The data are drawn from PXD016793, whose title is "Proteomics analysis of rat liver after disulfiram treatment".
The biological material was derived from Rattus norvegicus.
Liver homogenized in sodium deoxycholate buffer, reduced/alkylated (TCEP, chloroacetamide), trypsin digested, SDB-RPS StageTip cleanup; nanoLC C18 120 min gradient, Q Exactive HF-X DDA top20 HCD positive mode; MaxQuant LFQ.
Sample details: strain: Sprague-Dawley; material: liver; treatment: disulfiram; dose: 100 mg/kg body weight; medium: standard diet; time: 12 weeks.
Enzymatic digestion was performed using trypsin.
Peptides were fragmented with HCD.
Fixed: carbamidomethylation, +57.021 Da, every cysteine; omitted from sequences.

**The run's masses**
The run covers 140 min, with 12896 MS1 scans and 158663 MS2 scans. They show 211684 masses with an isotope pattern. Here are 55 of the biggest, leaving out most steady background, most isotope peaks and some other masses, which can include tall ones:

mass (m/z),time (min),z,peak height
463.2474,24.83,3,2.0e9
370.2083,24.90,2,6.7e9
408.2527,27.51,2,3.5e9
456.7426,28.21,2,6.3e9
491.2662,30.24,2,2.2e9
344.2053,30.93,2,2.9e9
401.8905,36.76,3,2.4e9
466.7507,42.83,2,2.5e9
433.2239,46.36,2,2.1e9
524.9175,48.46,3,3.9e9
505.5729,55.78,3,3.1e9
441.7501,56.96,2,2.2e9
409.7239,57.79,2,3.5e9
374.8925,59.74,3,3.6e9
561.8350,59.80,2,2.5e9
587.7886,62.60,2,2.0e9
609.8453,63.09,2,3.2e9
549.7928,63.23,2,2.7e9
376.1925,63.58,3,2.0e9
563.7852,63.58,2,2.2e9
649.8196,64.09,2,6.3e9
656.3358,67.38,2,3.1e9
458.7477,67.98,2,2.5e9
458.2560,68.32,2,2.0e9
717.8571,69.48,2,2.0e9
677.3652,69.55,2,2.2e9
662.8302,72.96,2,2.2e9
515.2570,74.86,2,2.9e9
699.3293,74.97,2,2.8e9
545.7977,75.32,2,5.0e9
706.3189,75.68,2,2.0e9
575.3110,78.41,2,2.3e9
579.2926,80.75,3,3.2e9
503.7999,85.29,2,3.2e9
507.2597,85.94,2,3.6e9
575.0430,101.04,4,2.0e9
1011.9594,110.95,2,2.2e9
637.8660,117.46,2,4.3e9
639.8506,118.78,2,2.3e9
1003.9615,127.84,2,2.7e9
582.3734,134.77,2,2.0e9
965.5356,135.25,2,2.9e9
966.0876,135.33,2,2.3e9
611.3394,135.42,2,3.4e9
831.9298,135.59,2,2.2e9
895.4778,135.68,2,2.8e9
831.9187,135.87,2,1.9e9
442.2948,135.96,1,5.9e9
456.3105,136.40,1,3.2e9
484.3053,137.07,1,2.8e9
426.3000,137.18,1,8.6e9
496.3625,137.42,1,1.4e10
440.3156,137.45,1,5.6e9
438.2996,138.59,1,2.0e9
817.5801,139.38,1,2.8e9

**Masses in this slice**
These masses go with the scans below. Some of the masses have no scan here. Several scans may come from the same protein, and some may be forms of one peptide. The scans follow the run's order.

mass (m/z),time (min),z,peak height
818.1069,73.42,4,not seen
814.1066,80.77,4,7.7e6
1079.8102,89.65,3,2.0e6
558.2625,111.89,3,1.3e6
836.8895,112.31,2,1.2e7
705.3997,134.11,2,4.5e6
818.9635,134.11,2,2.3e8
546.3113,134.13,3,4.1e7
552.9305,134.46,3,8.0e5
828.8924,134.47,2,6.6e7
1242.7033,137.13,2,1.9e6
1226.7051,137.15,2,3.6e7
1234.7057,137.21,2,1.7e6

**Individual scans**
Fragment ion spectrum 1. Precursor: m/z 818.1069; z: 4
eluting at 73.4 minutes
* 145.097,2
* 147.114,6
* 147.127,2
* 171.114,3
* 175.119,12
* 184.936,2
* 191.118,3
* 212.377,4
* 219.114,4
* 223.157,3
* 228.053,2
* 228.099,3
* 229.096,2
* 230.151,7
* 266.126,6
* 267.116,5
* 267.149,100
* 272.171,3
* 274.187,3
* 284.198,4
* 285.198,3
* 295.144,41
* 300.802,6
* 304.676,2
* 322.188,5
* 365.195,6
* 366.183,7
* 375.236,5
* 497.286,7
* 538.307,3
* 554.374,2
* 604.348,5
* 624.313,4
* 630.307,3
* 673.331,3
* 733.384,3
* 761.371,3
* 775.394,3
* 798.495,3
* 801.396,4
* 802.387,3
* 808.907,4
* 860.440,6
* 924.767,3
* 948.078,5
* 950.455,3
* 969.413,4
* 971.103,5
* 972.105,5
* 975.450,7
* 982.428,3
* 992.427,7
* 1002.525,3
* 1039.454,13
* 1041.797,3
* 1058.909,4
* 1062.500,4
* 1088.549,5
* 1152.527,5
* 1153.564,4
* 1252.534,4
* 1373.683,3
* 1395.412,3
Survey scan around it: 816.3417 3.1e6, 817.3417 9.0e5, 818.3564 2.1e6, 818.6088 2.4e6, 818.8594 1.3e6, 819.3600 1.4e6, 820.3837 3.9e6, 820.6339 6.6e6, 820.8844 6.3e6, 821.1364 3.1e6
Annotation: 267.149 (a_2), 295.144 (b_2), 1039.454 (y_8), 175.119 (y_1), 975.450 (y_8-CH4SO), 366.183 (b_3), 992.427 (y_25+++), 266.126 (internal QH), 1152.527 (y_9), 375.236 (y_3), 219.114 (internal FA), 982.428 (y_7), 171.114 (internal LG), 274.187 (y_2), 538.307 (y_4), 191.118 (internal FA-CO)
Leading candidate: FFASSIQHHVSDCTEM[Oxidation]SHLGCM[Oxidation]HYTVR
Posterior probability: 0.90
Source protein: 2-aminomuconic semialdehyde dehydrogenase (Aldh8a1, D3ZXY4)

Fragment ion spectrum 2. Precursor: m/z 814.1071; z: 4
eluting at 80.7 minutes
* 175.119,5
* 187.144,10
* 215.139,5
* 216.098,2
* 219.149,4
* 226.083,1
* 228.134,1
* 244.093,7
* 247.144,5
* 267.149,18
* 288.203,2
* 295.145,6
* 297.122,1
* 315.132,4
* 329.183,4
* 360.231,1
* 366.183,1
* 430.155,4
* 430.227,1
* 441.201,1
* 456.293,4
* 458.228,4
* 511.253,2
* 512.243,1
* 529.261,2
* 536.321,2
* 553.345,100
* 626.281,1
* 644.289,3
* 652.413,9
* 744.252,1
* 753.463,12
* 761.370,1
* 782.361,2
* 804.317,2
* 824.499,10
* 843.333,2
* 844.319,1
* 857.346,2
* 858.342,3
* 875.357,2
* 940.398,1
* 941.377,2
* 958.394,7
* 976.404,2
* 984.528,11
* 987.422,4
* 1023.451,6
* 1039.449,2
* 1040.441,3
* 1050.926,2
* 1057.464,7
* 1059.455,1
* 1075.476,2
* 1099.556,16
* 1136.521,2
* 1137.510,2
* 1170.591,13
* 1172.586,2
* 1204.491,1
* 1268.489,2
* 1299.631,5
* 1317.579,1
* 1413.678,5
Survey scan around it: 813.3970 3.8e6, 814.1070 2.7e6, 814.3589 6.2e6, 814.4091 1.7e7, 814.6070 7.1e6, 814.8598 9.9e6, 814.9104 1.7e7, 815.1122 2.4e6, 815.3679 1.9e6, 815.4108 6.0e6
Relative to scan 1, this peptide measures about 16.00 Da lighter. The peaks in common include that scan's b_2, b_3 and y_1. Shifted by that mass: that scan's y_8 to 1023.451, y_9 to 1136.521.
Annotation: 267.149 (a_2), 295.145 (b_2), 1023.451 (y_8), 175.119 (y_1), 329.183 (y_5-H2O++), 1136.521 (y_9), 1050.926 (b_18-NH3++), 1059.455 (b_18++), 940.398 (y_15-H2O++), 366.183 (b_3)
Leading candidate: FFASSIQHHVSDCTEM[Oxidation]SHLGCMHYTVR
Posterior probability: 0.55
Source protein: 2-aminomuconic semialdehyde dehydrogenase (Aldh8a1, D3ZXY4), if the peptide is right
Another precursor seems to contribute: TLNEADCATVPPAIR/2 at m/z 814.41, with 215.139 (b_2), 288.203 (y_2), 456.293 (y_4), 458.228 (b_4), 529.261 (b_5), 553.345 (y_5), 644.289 (b_6), 652.413 (y_6), 753.463 (y_7), 804.317 (b_7), 824.499 (y_8), 875.357 (b_8), 976.404 (b_9), 984.528 (y_9), 1075.476 (b_10), 1099.556 (y_10), 1170.591 (y_11), 1299.631 (y_12), 1413.678 (y_13)

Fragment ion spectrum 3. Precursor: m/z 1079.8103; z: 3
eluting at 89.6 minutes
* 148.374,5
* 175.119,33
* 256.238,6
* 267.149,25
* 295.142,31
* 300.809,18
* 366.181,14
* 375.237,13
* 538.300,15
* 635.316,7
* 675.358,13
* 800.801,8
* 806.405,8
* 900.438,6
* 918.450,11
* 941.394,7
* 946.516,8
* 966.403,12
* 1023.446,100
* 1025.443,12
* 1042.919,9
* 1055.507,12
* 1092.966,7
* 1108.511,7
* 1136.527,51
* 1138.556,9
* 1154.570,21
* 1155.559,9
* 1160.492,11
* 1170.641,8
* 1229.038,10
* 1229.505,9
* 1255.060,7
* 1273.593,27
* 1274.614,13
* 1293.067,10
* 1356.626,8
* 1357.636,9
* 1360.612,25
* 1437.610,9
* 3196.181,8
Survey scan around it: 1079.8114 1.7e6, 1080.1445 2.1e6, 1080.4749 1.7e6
Against scan 1, the neutral mass is about 31.99 Da lighter. Shared peaks include that scan's b_2, b_3, y_1, y_3 and y_4.
Annotation: 1023.446 (y_8), 1136.527 (y_9), 175.119 (y_1), 295.142 (b_2), 1273.593 (y_10), 267.149 (a_2), 1360.612 (y_11), 1154.570 (b_10), 538.300 (y_4), 366.181 (b_3), 375.237 (y_3), 675.358 (y_5), 1055.507 (b_9), 1160.492 (y_19++), 918.450 (b_8), 1229.038 (y_20++), 1293.067 (y_21++), 1357.636 (b_12 M+1), 1042.919 (b_18-NH3++), 1356.626 (b_12), 806.405 (y_6), 635.316 (b_6-H2O), 941.394 (y_15++), 900.438 (b_8-H2O)
Leading candidate: FFASSIQHHVSDCTEMSHLGCMHYTVR
Posterior probability: 0.99
Source protein: 2-aminomuconic semialdehyde dehydrogenase (Aldh8a1, D3ZXY4)

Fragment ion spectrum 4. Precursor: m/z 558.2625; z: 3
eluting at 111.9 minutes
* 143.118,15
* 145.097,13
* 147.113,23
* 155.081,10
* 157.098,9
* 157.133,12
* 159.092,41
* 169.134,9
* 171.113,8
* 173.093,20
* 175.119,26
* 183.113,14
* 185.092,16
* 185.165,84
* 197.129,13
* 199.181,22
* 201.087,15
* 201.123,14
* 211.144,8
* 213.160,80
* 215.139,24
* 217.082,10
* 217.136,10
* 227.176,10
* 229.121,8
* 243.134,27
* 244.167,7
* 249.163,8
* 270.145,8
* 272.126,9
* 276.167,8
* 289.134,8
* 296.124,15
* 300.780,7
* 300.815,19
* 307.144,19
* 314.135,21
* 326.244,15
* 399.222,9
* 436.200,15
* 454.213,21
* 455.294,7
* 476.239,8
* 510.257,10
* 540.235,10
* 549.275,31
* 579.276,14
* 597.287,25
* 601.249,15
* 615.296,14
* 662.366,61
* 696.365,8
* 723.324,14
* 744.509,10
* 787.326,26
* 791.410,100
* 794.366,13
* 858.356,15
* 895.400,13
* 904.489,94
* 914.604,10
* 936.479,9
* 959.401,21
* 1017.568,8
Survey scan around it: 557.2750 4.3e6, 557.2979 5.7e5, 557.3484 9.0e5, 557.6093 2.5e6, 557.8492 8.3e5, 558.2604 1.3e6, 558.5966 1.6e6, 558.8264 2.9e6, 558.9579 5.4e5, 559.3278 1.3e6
Annotation: 159.092 (imm(W)), 787.326 (y_5), 597.287 (b_6-H2O), 147.113 (y_1), 314.135 (b_3), 454.213 (y_3), 307.144 (y_2), 185.092 (b_2), 296.124 (b_3-H2O), 436.200 (y_3-H2O), 858.356 (y_6), 601.249 (y_4), 615.296 (b_6), 723.324 (y_5-CH4SO), 794.366 (y_6-CH4SO), 510.257 (b_5-H2O), 157.098 (a_2), 289.134 (y_2-H2O)
Leading candidate: PSELTSVTAWM[Oxidation]FCK
Posterior probability: 0.98
Source protein: 2-aminomuconic semialdehyde dehydrogenase (Aldh8a1, D3ZXY4)

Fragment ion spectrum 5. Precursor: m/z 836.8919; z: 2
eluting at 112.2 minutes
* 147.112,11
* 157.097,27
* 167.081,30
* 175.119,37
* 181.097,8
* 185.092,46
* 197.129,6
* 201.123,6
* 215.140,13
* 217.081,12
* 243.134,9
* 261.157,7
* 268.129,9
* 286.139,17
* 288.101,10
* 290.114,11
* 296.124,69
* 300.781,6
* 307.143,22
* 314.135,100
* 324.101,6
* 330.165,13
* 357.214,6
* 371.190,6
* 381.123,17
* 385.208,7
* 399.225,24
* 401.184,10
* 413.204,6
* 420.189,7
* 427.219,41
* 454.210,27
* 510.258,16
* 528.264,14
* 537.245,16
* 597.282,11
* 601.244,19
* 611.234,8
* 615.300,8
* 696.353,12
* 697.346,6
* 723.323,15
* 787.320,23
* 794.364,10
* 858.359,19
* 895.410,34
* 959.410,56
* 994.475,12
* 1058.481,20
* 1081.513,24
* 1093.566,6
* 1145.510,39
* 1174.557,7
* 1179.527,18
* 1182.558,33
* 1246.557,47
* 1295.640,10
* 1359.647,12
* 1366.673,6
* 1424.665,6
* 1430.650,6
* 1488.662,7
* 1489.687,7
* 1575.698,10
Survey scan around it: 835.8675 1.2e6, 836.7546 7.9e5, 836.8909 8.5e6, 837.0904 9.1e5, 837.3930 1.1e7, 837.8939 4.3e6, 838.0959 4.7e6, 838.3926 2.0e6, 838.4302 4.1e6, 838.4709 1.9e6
The same neutral mass as scan 4, at another charge and at about the same time. Recurring here: scan 4's b_3, b_6, y_1, y_2, y_3, y_4, y_5 and y_6.
Annotation: 314.135 (b_3), 296.124 (b_3-H2O), 959.410 (y_7), 1246.557 (y_10), 185.092 (b_2), 427.219 (b_4), 1145.510 (y_9), 895.410 (y_7-CH4SO), 1182.558 (y_10-CH4SO), 167.081 (b_2-H2O), 157.097 (a_2), 454.210 (y_3), 399.225 (a_4), 1081.513 (y_9-CH4SO), 787.320 (y_5), 307.143 (y_2), 1058.481 (y_8), 601.244 (y_4), 858.359 (y_6), 286.139 (a_3), 537.245 (y_4-CH4SO), 510.258 (b_5-H2O), 723.323 (y_5-CH4SO), 528.264 (b_5), 330.165 (internal SEL), 215.140 (internal LT), 696.353 (b_7-H2O), 1359.647 (y_11), 217.081 (internal SE), 994.475 (y_8-CH4SO), 147.112 (y_1), 597.282 (b_6-H2O), 290.114 (y_2-NH3), 1295.640 (y_11-CH4SO), 794.364 (y_6-CH4SO), 1575.698 (y_13), 243.134 (internal EL), 615.300 (b_6), 1488.662 (y_12), 197.129 (internal LT-H2O), 201.123 (internal VT)
Leading candidate: PSELTSVTAWM[Oxidation]FCK
Posterior probability: 0.98
Source protein: 2-aminomuconic semialdehyde dehydrogenase (Aldh8a1, D3ZXY4)

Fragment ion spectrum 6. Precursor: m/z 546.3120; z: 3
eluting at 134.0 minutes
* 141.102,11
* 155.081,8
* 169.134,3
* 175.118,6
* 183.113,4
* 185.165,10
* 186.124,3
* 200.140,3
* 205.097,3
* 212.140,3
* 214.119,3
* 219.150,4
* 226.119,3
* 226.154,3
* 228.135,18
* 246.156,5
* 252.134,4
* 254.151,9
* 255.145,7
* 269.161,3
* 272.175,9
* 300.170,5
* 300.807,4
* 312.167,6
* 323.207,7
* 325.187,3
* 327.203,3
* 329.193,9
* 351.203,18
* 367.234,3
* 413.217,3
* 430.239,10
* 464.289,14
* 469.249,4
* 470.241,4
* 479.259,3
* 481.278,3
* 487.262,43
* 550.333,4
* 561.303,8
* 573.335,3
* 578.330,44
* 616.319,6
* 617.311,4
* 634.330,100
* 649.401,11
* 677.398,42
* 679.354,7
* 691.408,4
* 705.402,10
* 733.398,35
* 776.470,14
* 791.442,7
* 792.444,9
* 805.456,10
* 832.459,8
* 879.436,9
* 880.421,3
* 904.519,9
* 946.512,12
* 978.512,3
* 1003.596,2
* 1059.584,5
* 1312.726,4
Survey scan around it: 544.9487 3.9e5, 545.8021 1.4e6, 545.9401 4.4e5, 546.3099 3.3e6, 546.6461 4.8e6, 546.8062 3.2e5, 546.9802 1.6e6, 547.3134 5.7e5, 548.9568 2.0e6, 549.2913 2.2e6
Annotation: 634.330 (y_6), 578.330 (b_7), 487.262 (y_5), 733.398 (y_7), 351.203 (internal GVPP), 228.135 (b_3), 464.289 (internal PPGVI), 946.512 (y_9), 705.402 (y_14++), 805.456 (b_9), 430.239 (y_4), 904.519 (b_10), 272.175 (y_2), 329.193 (y_3), 254.151 (internal GVP), 155.081 (internal PG), 832.459 (y_8), 255.145 (y_2-NH3), 175.118 (y_1), 312.167 (y_3-NH3), 616.319 (y_6-H2O), 1059.584 (y_10), 550.333 (a_7), 617.311 (y_6-NH3), 691.408 (b_8), 469.249 (y_5-H2O), 1312.726 (y_13), 470.241 (y_5-NH3), 252.134 (internal PPG), 186.124 (internal NV-CO), 481.278 (internal PGVIN), 479.259 (b_6), 325.187 (b_4), 367.234 (internal PGVI), 200.140 (a_3), 205.097 (internal FG), 214.119 (internal NV), 327.203 (internal VIN), 413.217 (y_4-NH3), 1003.596 (b_11)
Leading candidate: AGVPPGVINVVFGTGPR
Posterior probability: 0.99
Source protein: 2-aminomuconic semialdehyde dehydrogenase (Aldh8a1, D3ZXY4)

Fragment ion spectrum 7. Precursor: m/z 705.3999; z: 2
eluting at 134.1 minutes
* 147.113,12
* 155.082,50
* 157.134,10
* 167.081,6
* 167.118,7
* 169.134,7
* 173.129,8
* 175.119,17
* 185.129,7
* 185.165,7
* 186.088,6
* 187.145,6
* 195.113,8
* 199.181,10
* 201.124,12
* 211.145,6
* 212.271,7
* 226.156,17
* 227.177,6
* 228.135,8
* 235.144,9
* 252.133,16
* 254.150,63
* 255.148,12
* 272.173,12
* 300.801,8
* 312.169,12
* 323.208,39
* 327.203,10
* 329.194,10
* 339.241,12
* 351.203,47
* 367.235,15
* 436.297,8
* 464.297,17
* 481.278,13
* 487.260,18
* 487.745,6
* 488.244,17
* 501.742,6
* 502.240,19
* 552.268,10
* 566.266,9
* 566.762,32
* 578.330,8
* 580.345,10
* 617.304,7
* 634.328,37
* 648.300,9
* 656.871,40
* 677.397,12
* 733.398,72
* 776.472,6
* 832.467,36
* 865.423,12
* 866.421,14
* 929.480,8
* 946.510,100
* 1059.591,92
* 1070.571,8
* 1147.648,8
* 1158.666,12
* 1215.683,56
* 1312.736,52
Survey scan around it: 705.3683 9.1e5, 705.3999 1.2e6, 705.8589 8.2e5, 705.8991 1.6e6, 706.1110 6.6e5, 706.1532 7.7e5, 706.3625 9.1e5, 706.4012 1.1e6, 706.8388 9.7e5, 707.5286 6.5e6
Against scan 6, this peptide measures about 227.13 Da lighter. The two peak together, so the shorter may have broken off the longer in the ion source. The peaks in common include that scan's y_3, y_5, y_6, y_7, y_8, y_9, y_10 and y_13. Moved by the same mass: scan 6's b_6 to 252.133 (b_3 here), b_7 to 351.203 (b_4 here), b_9 to 578.330 (b_6 here), b_10 to 677.397 (b_7 here), b_11 to 776.472 (b_8 here).
Annotation: 946.510 (y_9), 1059.591 (y_10), 733.398 (y_7), 254.150 (internal PGV), 1215.683 (y_12), 1312.736 (y_13), 155.082 (internal PG), 351.203 (b_4), 656.871 (y_13++), 323.208 (a_4), 634.328 (y_6), 832.467 (y_8), 487.260 (y_5), 175.119 (y_1), 252.133 (b_3), 367.235 (internal PGVI), 481.278 (internal PGVIN), 1158.666 (y_11), 677.397 (b_7), 312.169 (y_3-NH3), 272.173 (y_2), 255.148 (y_2-NH3), 327.203 (internal VIN), 580.345 (internal PGVINV), 329.194 (y_3), 228.135 (internal IN), 195.113 (b_2), 929.480 (y_9-NH3), 578.330 (b_6), 167.118 (a_2), 617.304 (y_6-NH3), 776.472 (b_8)
Leading candidate: PPGVINVVFGTGPR
Posterior probability: 0.99
Source protein: 2-aminomuconic semialdehyde dehydrogenase (Aldh8a1, D3ZXY4)

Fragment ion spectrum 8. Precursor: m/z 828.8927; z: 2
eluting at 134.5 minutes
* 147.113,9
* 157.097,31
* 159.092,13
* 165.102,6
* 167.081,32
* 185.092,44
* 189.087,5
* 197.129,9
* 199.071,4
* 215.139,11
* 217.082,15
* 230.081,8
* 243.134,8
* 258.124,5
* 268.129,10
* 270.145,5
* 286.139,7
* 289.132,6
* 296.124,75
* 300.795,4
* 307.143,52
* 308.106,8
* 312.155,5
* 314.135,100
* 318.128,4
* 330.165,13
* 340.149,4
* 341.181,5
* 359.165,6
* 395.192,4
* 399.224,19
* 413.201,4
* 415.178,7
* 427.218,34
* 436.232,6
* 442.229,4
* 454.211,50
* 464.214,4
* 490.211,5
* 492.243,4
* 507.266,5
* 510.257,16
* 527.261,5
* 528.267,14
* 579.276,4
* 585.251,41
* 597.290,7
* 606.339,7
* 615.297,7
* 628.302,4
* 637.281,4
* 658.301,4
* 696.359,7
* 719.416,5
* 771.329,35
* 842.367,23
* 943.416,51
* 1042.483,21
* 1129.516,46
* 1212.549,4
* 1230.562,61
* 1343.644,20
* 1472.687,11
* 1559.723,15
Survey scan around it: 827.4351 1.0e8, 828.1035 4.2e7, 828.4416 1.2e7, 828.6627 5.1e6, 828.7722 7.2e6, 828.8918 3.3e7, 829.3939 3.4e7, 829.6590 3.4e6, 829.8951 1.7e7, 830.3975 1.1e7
Relative to scan 4, this peptide measures about 15.99 Da lighter. Recurring here: scan 4's b_2, b_3, b_6, y_1, y_2 and y_3. Shifted by that mass: that scan's y_4 to 585.251, y_5 to 771.329, y_6 to 842.367.
Annotation: 314.135 (b_3), 296.124 (b_3-H2O), 1230.562 (y_10), 307.143 (y_2), 943.416 (y_7), 454.211 (y_3), 1129.516 (y_9), 185.092 (b_2), 585.251 (y_4), 771.329 (y_5), 427.218 (b_4), 167.081 (b_2-H2O), 157.097 (a_2), 842.367 (y_6), 1042.483 (y_8), 1343.644 (y_11), 399.224 (a_4), 510.257 (b_5-H2O), 217.082 (internal SE), 1559.723 (y_13), 528.267 (b_5), 330.165 (internal SEL), 159.092 (imm(W)), 215.139 (internal LT), 1472.687 (y_12), 147.113 (y_1), 197.129 (internal LT-H2O), 308.106 (internal FC), 243.134 (internal EL), 696.359 (b_7-H2O), 597.290 (b_6-H2O), 615.297 (b_6), 286.139 (a_3), 289.132 (y_2-H2O), 490.211 (internal TAWM), 189.087 (internal TS), 312.155 (internal SEL-H2O), 258.124 (internal AW), 199.071 (internal SE-H2O), 1212.549 (y_10-H2O), 318.128 (internal WM)
Leading candidate: PSELTSVTAWMFCK
Posterior probability: 0.99
Source protein: 2-aminomuconic semialdehyde dehydrogenase (Aldh8a1, D3ZXY4)

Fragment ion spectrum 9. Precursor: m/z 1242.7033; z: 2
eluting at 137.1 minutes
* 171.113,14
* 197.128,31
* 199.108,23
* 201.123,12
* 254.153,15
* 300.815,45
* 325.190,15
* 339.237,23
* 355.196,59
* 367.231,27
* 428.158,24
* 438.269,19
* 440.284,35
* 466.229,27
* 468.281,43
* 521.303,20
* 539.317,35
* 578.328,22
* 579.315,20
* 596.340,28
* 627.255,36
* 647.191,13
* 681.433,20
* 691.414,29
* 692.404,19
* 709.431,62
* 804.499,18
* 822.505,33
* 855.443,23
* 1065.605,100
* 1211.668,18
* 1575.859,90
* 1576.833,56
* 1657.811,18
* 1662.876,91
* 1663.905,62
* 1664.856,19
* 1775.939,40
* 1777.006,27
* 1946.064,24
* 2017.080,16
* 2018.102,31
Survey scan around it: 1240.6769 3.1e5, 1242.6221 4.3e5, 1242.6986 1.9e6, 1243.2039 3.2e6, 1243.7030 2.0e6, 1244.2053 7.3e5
Annotation: 1065.605 (y_8), 1662.876 (y_13), 1575.859 (y_12), 709.431 (b_8), 355.196 (b_4), 468.281 (b_5), 1775.939 (y_14), 440.284 (a_5), 539.317 (b_6), 822.505 (b_9), 197.128 (internal PV), 691.414 (b_8-H2O), 596.340 (b_7), 466.229 (y_3), 367.231 (internal PVGI), 1946.064 (y_16), 199.108 (b_2), 578.328 (b_7-H2O), 579.315 (y_4), 521.303 (b_6-H2O), 681.433 (a_8), 692.404 (y_5), 438.269 (internal NLPL), 804.499 (b_9-H2O), 2017.080 (y_17), 171.113 (a_2), 201.123 (internal IS)
Leading candidate: TPVGIAGLISPWNLPLYLLTW[Dioxidation]K
Posterior probability: 0.90
Source protein: 2-aminomuconic semialdehyde dehydrogenase (Aldh8a1, D3ZXY4)

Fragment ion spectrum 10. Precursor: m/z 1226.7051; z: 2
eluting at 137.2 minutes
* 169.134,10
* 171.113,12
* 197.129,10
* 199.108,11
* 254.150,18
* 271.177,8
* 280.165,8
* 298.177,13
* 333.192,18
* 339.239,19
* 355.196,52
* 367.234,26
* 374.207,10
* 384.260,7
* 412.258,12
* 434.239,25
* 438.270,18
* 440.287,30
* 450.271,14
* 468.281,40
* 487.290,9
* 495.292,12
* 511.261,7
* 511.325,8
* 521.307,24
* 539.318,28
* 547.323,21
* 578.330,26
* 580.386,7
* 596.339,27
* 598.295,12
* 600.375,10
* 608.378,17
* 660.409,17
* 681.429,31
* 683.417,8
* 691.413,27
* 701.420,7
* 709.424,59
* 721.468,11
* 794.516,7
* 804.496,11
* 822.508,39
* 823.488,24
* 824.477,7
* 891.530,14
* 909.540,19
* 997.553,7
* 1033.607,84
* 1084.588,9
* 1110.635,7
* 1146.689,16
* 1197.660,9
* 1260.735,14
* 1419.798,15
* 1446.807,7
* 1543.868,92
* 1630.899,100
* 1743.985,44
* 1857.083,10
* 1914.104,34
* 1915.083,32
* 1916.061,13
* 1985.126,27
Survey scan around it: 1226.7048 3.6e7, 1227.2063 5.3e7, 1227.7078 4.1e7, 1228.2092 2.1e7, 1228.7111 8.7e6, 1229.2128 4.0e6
Relative to scan 9, the neutral mass is about 32.00 Da lighter. Recurring here: that scan's b_2, b_4, b_5, b_6, b_7, b_8 and b_9. Moved by the same mass: that scan's y_3 to 434.239, y_4 to 547.323, y_5 to 660.409, y_8 to 1033.607, y_12 to 1543.868.
Annotation: 1630.899 (y_13), 1543.868 (y_12), 1033.607 (y_8), 709.424 (b_8), 355.196 (b_4), 1743.985 (y_14), 468.281 (b_5), 822.508 (b_9), 1914.104 (y_16), 681.429 (a_8), 440.287 (a_5), 539.318 (b_6), 596.339 (b_7), 691.413 (b_8-H2O), 1985.126 (y_17), 578.330 (b_7-H2O), 367.234 (internal PVGI), 434.239 (y_3), 521.307 (b_6-H2O), 547.323 (y_4), 909.540 (b_10), 333.192 (y_2), 254.150 (internal PVG), 438.270 (internal NLPL), 660.409 (y_5), 1146.689 (y_9), 1419.798 (b_14), 891.530 (b_10-H2O), 1260.735 (y_10), 450.271 (b_5-H2O), 298.177 (b_3), 495.292 (internal PVGIAG), 171.113 (a_2), 804.496 (b_9-H2O), 199.108 (b_2), 374.207 (internal PLY), 197.129 (internal PV), 169.134 (internal PV-CO), 600.375 (internal PLYLL), 1857.083 (y_15), 487.290 (internal LPLY), 280.165 (b_3-H2O), 511.325 (a_6), 1446.807 (y_11), 701.420 (internal PLYLLT), 794.516 (a_9)
Leading candidate: TPVGIAGLISPWNLPLYLLTWK
Posterior probability: 0.99
Source protein: 2-aminomuconic semialdehyde dehydrogenase (Aldh8a1, D3ZXY4)

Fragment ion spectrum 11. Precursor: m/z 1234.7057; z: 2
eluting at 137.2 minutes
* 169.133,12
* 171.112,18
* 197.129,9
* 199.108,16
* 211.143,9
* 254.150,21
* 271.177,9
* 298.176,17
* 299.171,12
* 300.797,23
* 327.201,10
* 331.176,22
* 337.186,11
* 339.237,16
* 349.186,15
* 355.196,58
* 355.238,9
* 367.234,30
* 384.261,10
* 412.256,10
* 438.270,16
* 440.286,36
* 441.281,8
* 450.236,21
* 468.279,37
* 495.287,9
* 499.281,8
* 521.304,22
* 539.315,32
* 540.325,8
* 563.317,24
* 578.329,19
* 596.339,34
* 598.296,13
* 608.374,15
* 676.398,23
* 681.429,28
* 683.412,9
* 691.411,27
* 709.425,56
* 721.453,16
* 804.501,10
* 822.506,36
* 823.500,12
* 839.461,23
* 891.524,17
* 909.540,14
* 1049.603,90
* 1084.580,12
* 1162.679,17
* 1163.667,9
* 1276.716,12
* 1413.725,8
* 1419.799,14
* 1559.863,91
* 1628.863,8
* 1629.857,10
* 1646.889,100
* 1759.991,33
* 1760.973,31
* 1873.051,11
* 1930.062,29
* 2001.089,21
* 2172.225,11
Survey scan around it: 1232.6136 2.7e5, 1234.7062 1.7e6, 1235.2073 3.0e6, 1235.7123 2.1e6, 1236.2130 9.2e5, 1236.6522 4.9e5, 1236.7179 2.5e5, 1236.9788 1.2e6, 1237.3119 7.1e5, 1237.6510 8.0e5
Compared with scan 10, this peptide measures about 16.00 Da heavier. Recurring here: that scan's b_4, b_5, b_6, b_7, b_8, b_9, b_10 and b_14. Moved by the same mass: that scan's y_2 to 349.186, y_3 to 450.236, y_4 to 563.317, y_5 to 676.398, y_8 to 1049.603.
Annotation: 1646.889 (y_13), 1559.863 (y_12), 1049.603 (y_8), 355.196 (b_4), 709.425 (b_8), 468.279 (b_5), 822.506 (b_9), 440.286 (a_5), 596.339 (b_7), 1759.991 (y_14), 539.315 (b_6), 367.234 (internal PVGI), 1930.062 (y_16), 681.429 (a_8), 691.411 (b_8-H2O), 563.317 (y_4), 676.398 (y_5), 839.461 (y_6), 521.304 (b_6-H2O), 331.176 (y_2-H2O), 254.150 (internal PVG), 450.236 (y_3), 2001.089 (y_17), 578.329 (b_7-H2O), 171.112 (a_2), 891.524 (b_10-H2O), 298.176 (b_3), 1162.679 (y_9), 438.270 (internal NLPL), 199.108 (b_2), 349.186 (y_2), 1419.799 (b_14), 909.540 (b_10), 299.171 (internal GIAG), 1276.716 (y_10), 169.133 (internal PV-CO), 337.186 (b_4-H2O), 1873.051 (y_15), 804.501 (b_9-H2O), 327.201 (a_4), 1629.857 (y_13-NH3), 211.143 (internal LP), 197.129 (internal PV), 1628.863 (y_13-H2O)
Leading candidate: TPVGIAGLISPWNLPLYLLTW[Oxidation]K
Posterior probability: 0.75
Source protein: 2-aminomuconic semialdehyde dehydrogenase (Aldh8a1, D3ZXY4), if the peptide is right

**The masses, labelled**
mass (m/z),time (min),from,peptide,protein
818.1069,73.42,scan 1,FFASSIQHHVSDCTEM[Oxidation]SHLGCM[Oxidation]HYTVR,Aldh8a1
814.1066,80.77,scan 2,FFASSIQHHVSDCTEM[Oxidation]SHLGCMHYTVR (uncertain),"Aldh8a1, if the peptide is right"
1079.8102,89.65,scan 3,FFASSIQHHVSDCTEMSHLGCMHYTVR,Aldh8a1
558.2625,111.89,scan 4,PSELTSVTAWM[Oxidation]FCK,Aldh8a1
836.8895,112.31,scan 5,PSELTSVTAWM[Oxidation]FCK,Aldh8a1
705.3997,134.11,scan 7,PPGVINVVFGTGPR,Aldh8a1
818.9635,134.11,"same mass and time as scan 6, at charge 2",AGVPPGVINVVFGTGPR,Aldh8a1
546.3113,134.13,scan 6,AGVPPGVINVVFGTGPR,Aldh8a1
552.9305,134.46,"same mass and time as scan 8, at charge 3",PSELTSVTAWMFCK,Aldh8a1
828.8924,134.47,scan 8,PSELTSVTAWMFCK,Aldh8a1
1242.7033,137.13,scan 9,TPVGIAGLISPWNLPLYLLTW[Dioxidation]K,Aldh8a1
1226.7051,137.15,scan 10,TPVGIAGLISPWNLPLYLLTWK,Aldh8a1
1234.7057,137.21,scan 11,TPVGIAGLISPWNLPLYLLTW[Oxidation]K (uncertain),"Aldh8a1, if the peptide is right"

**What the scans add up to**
- Scans 1, 3, 4, 5, 6, 7, 8, 9 and 10: 5 peptides of 2-aminomuconic semialdehyde dehydrogenase (Aldh8a1, D3ZXY4). These scans cover residues 116-164, 179-192 and 197-213 of its 487 residues. Scans 2 and 11 may belong here too.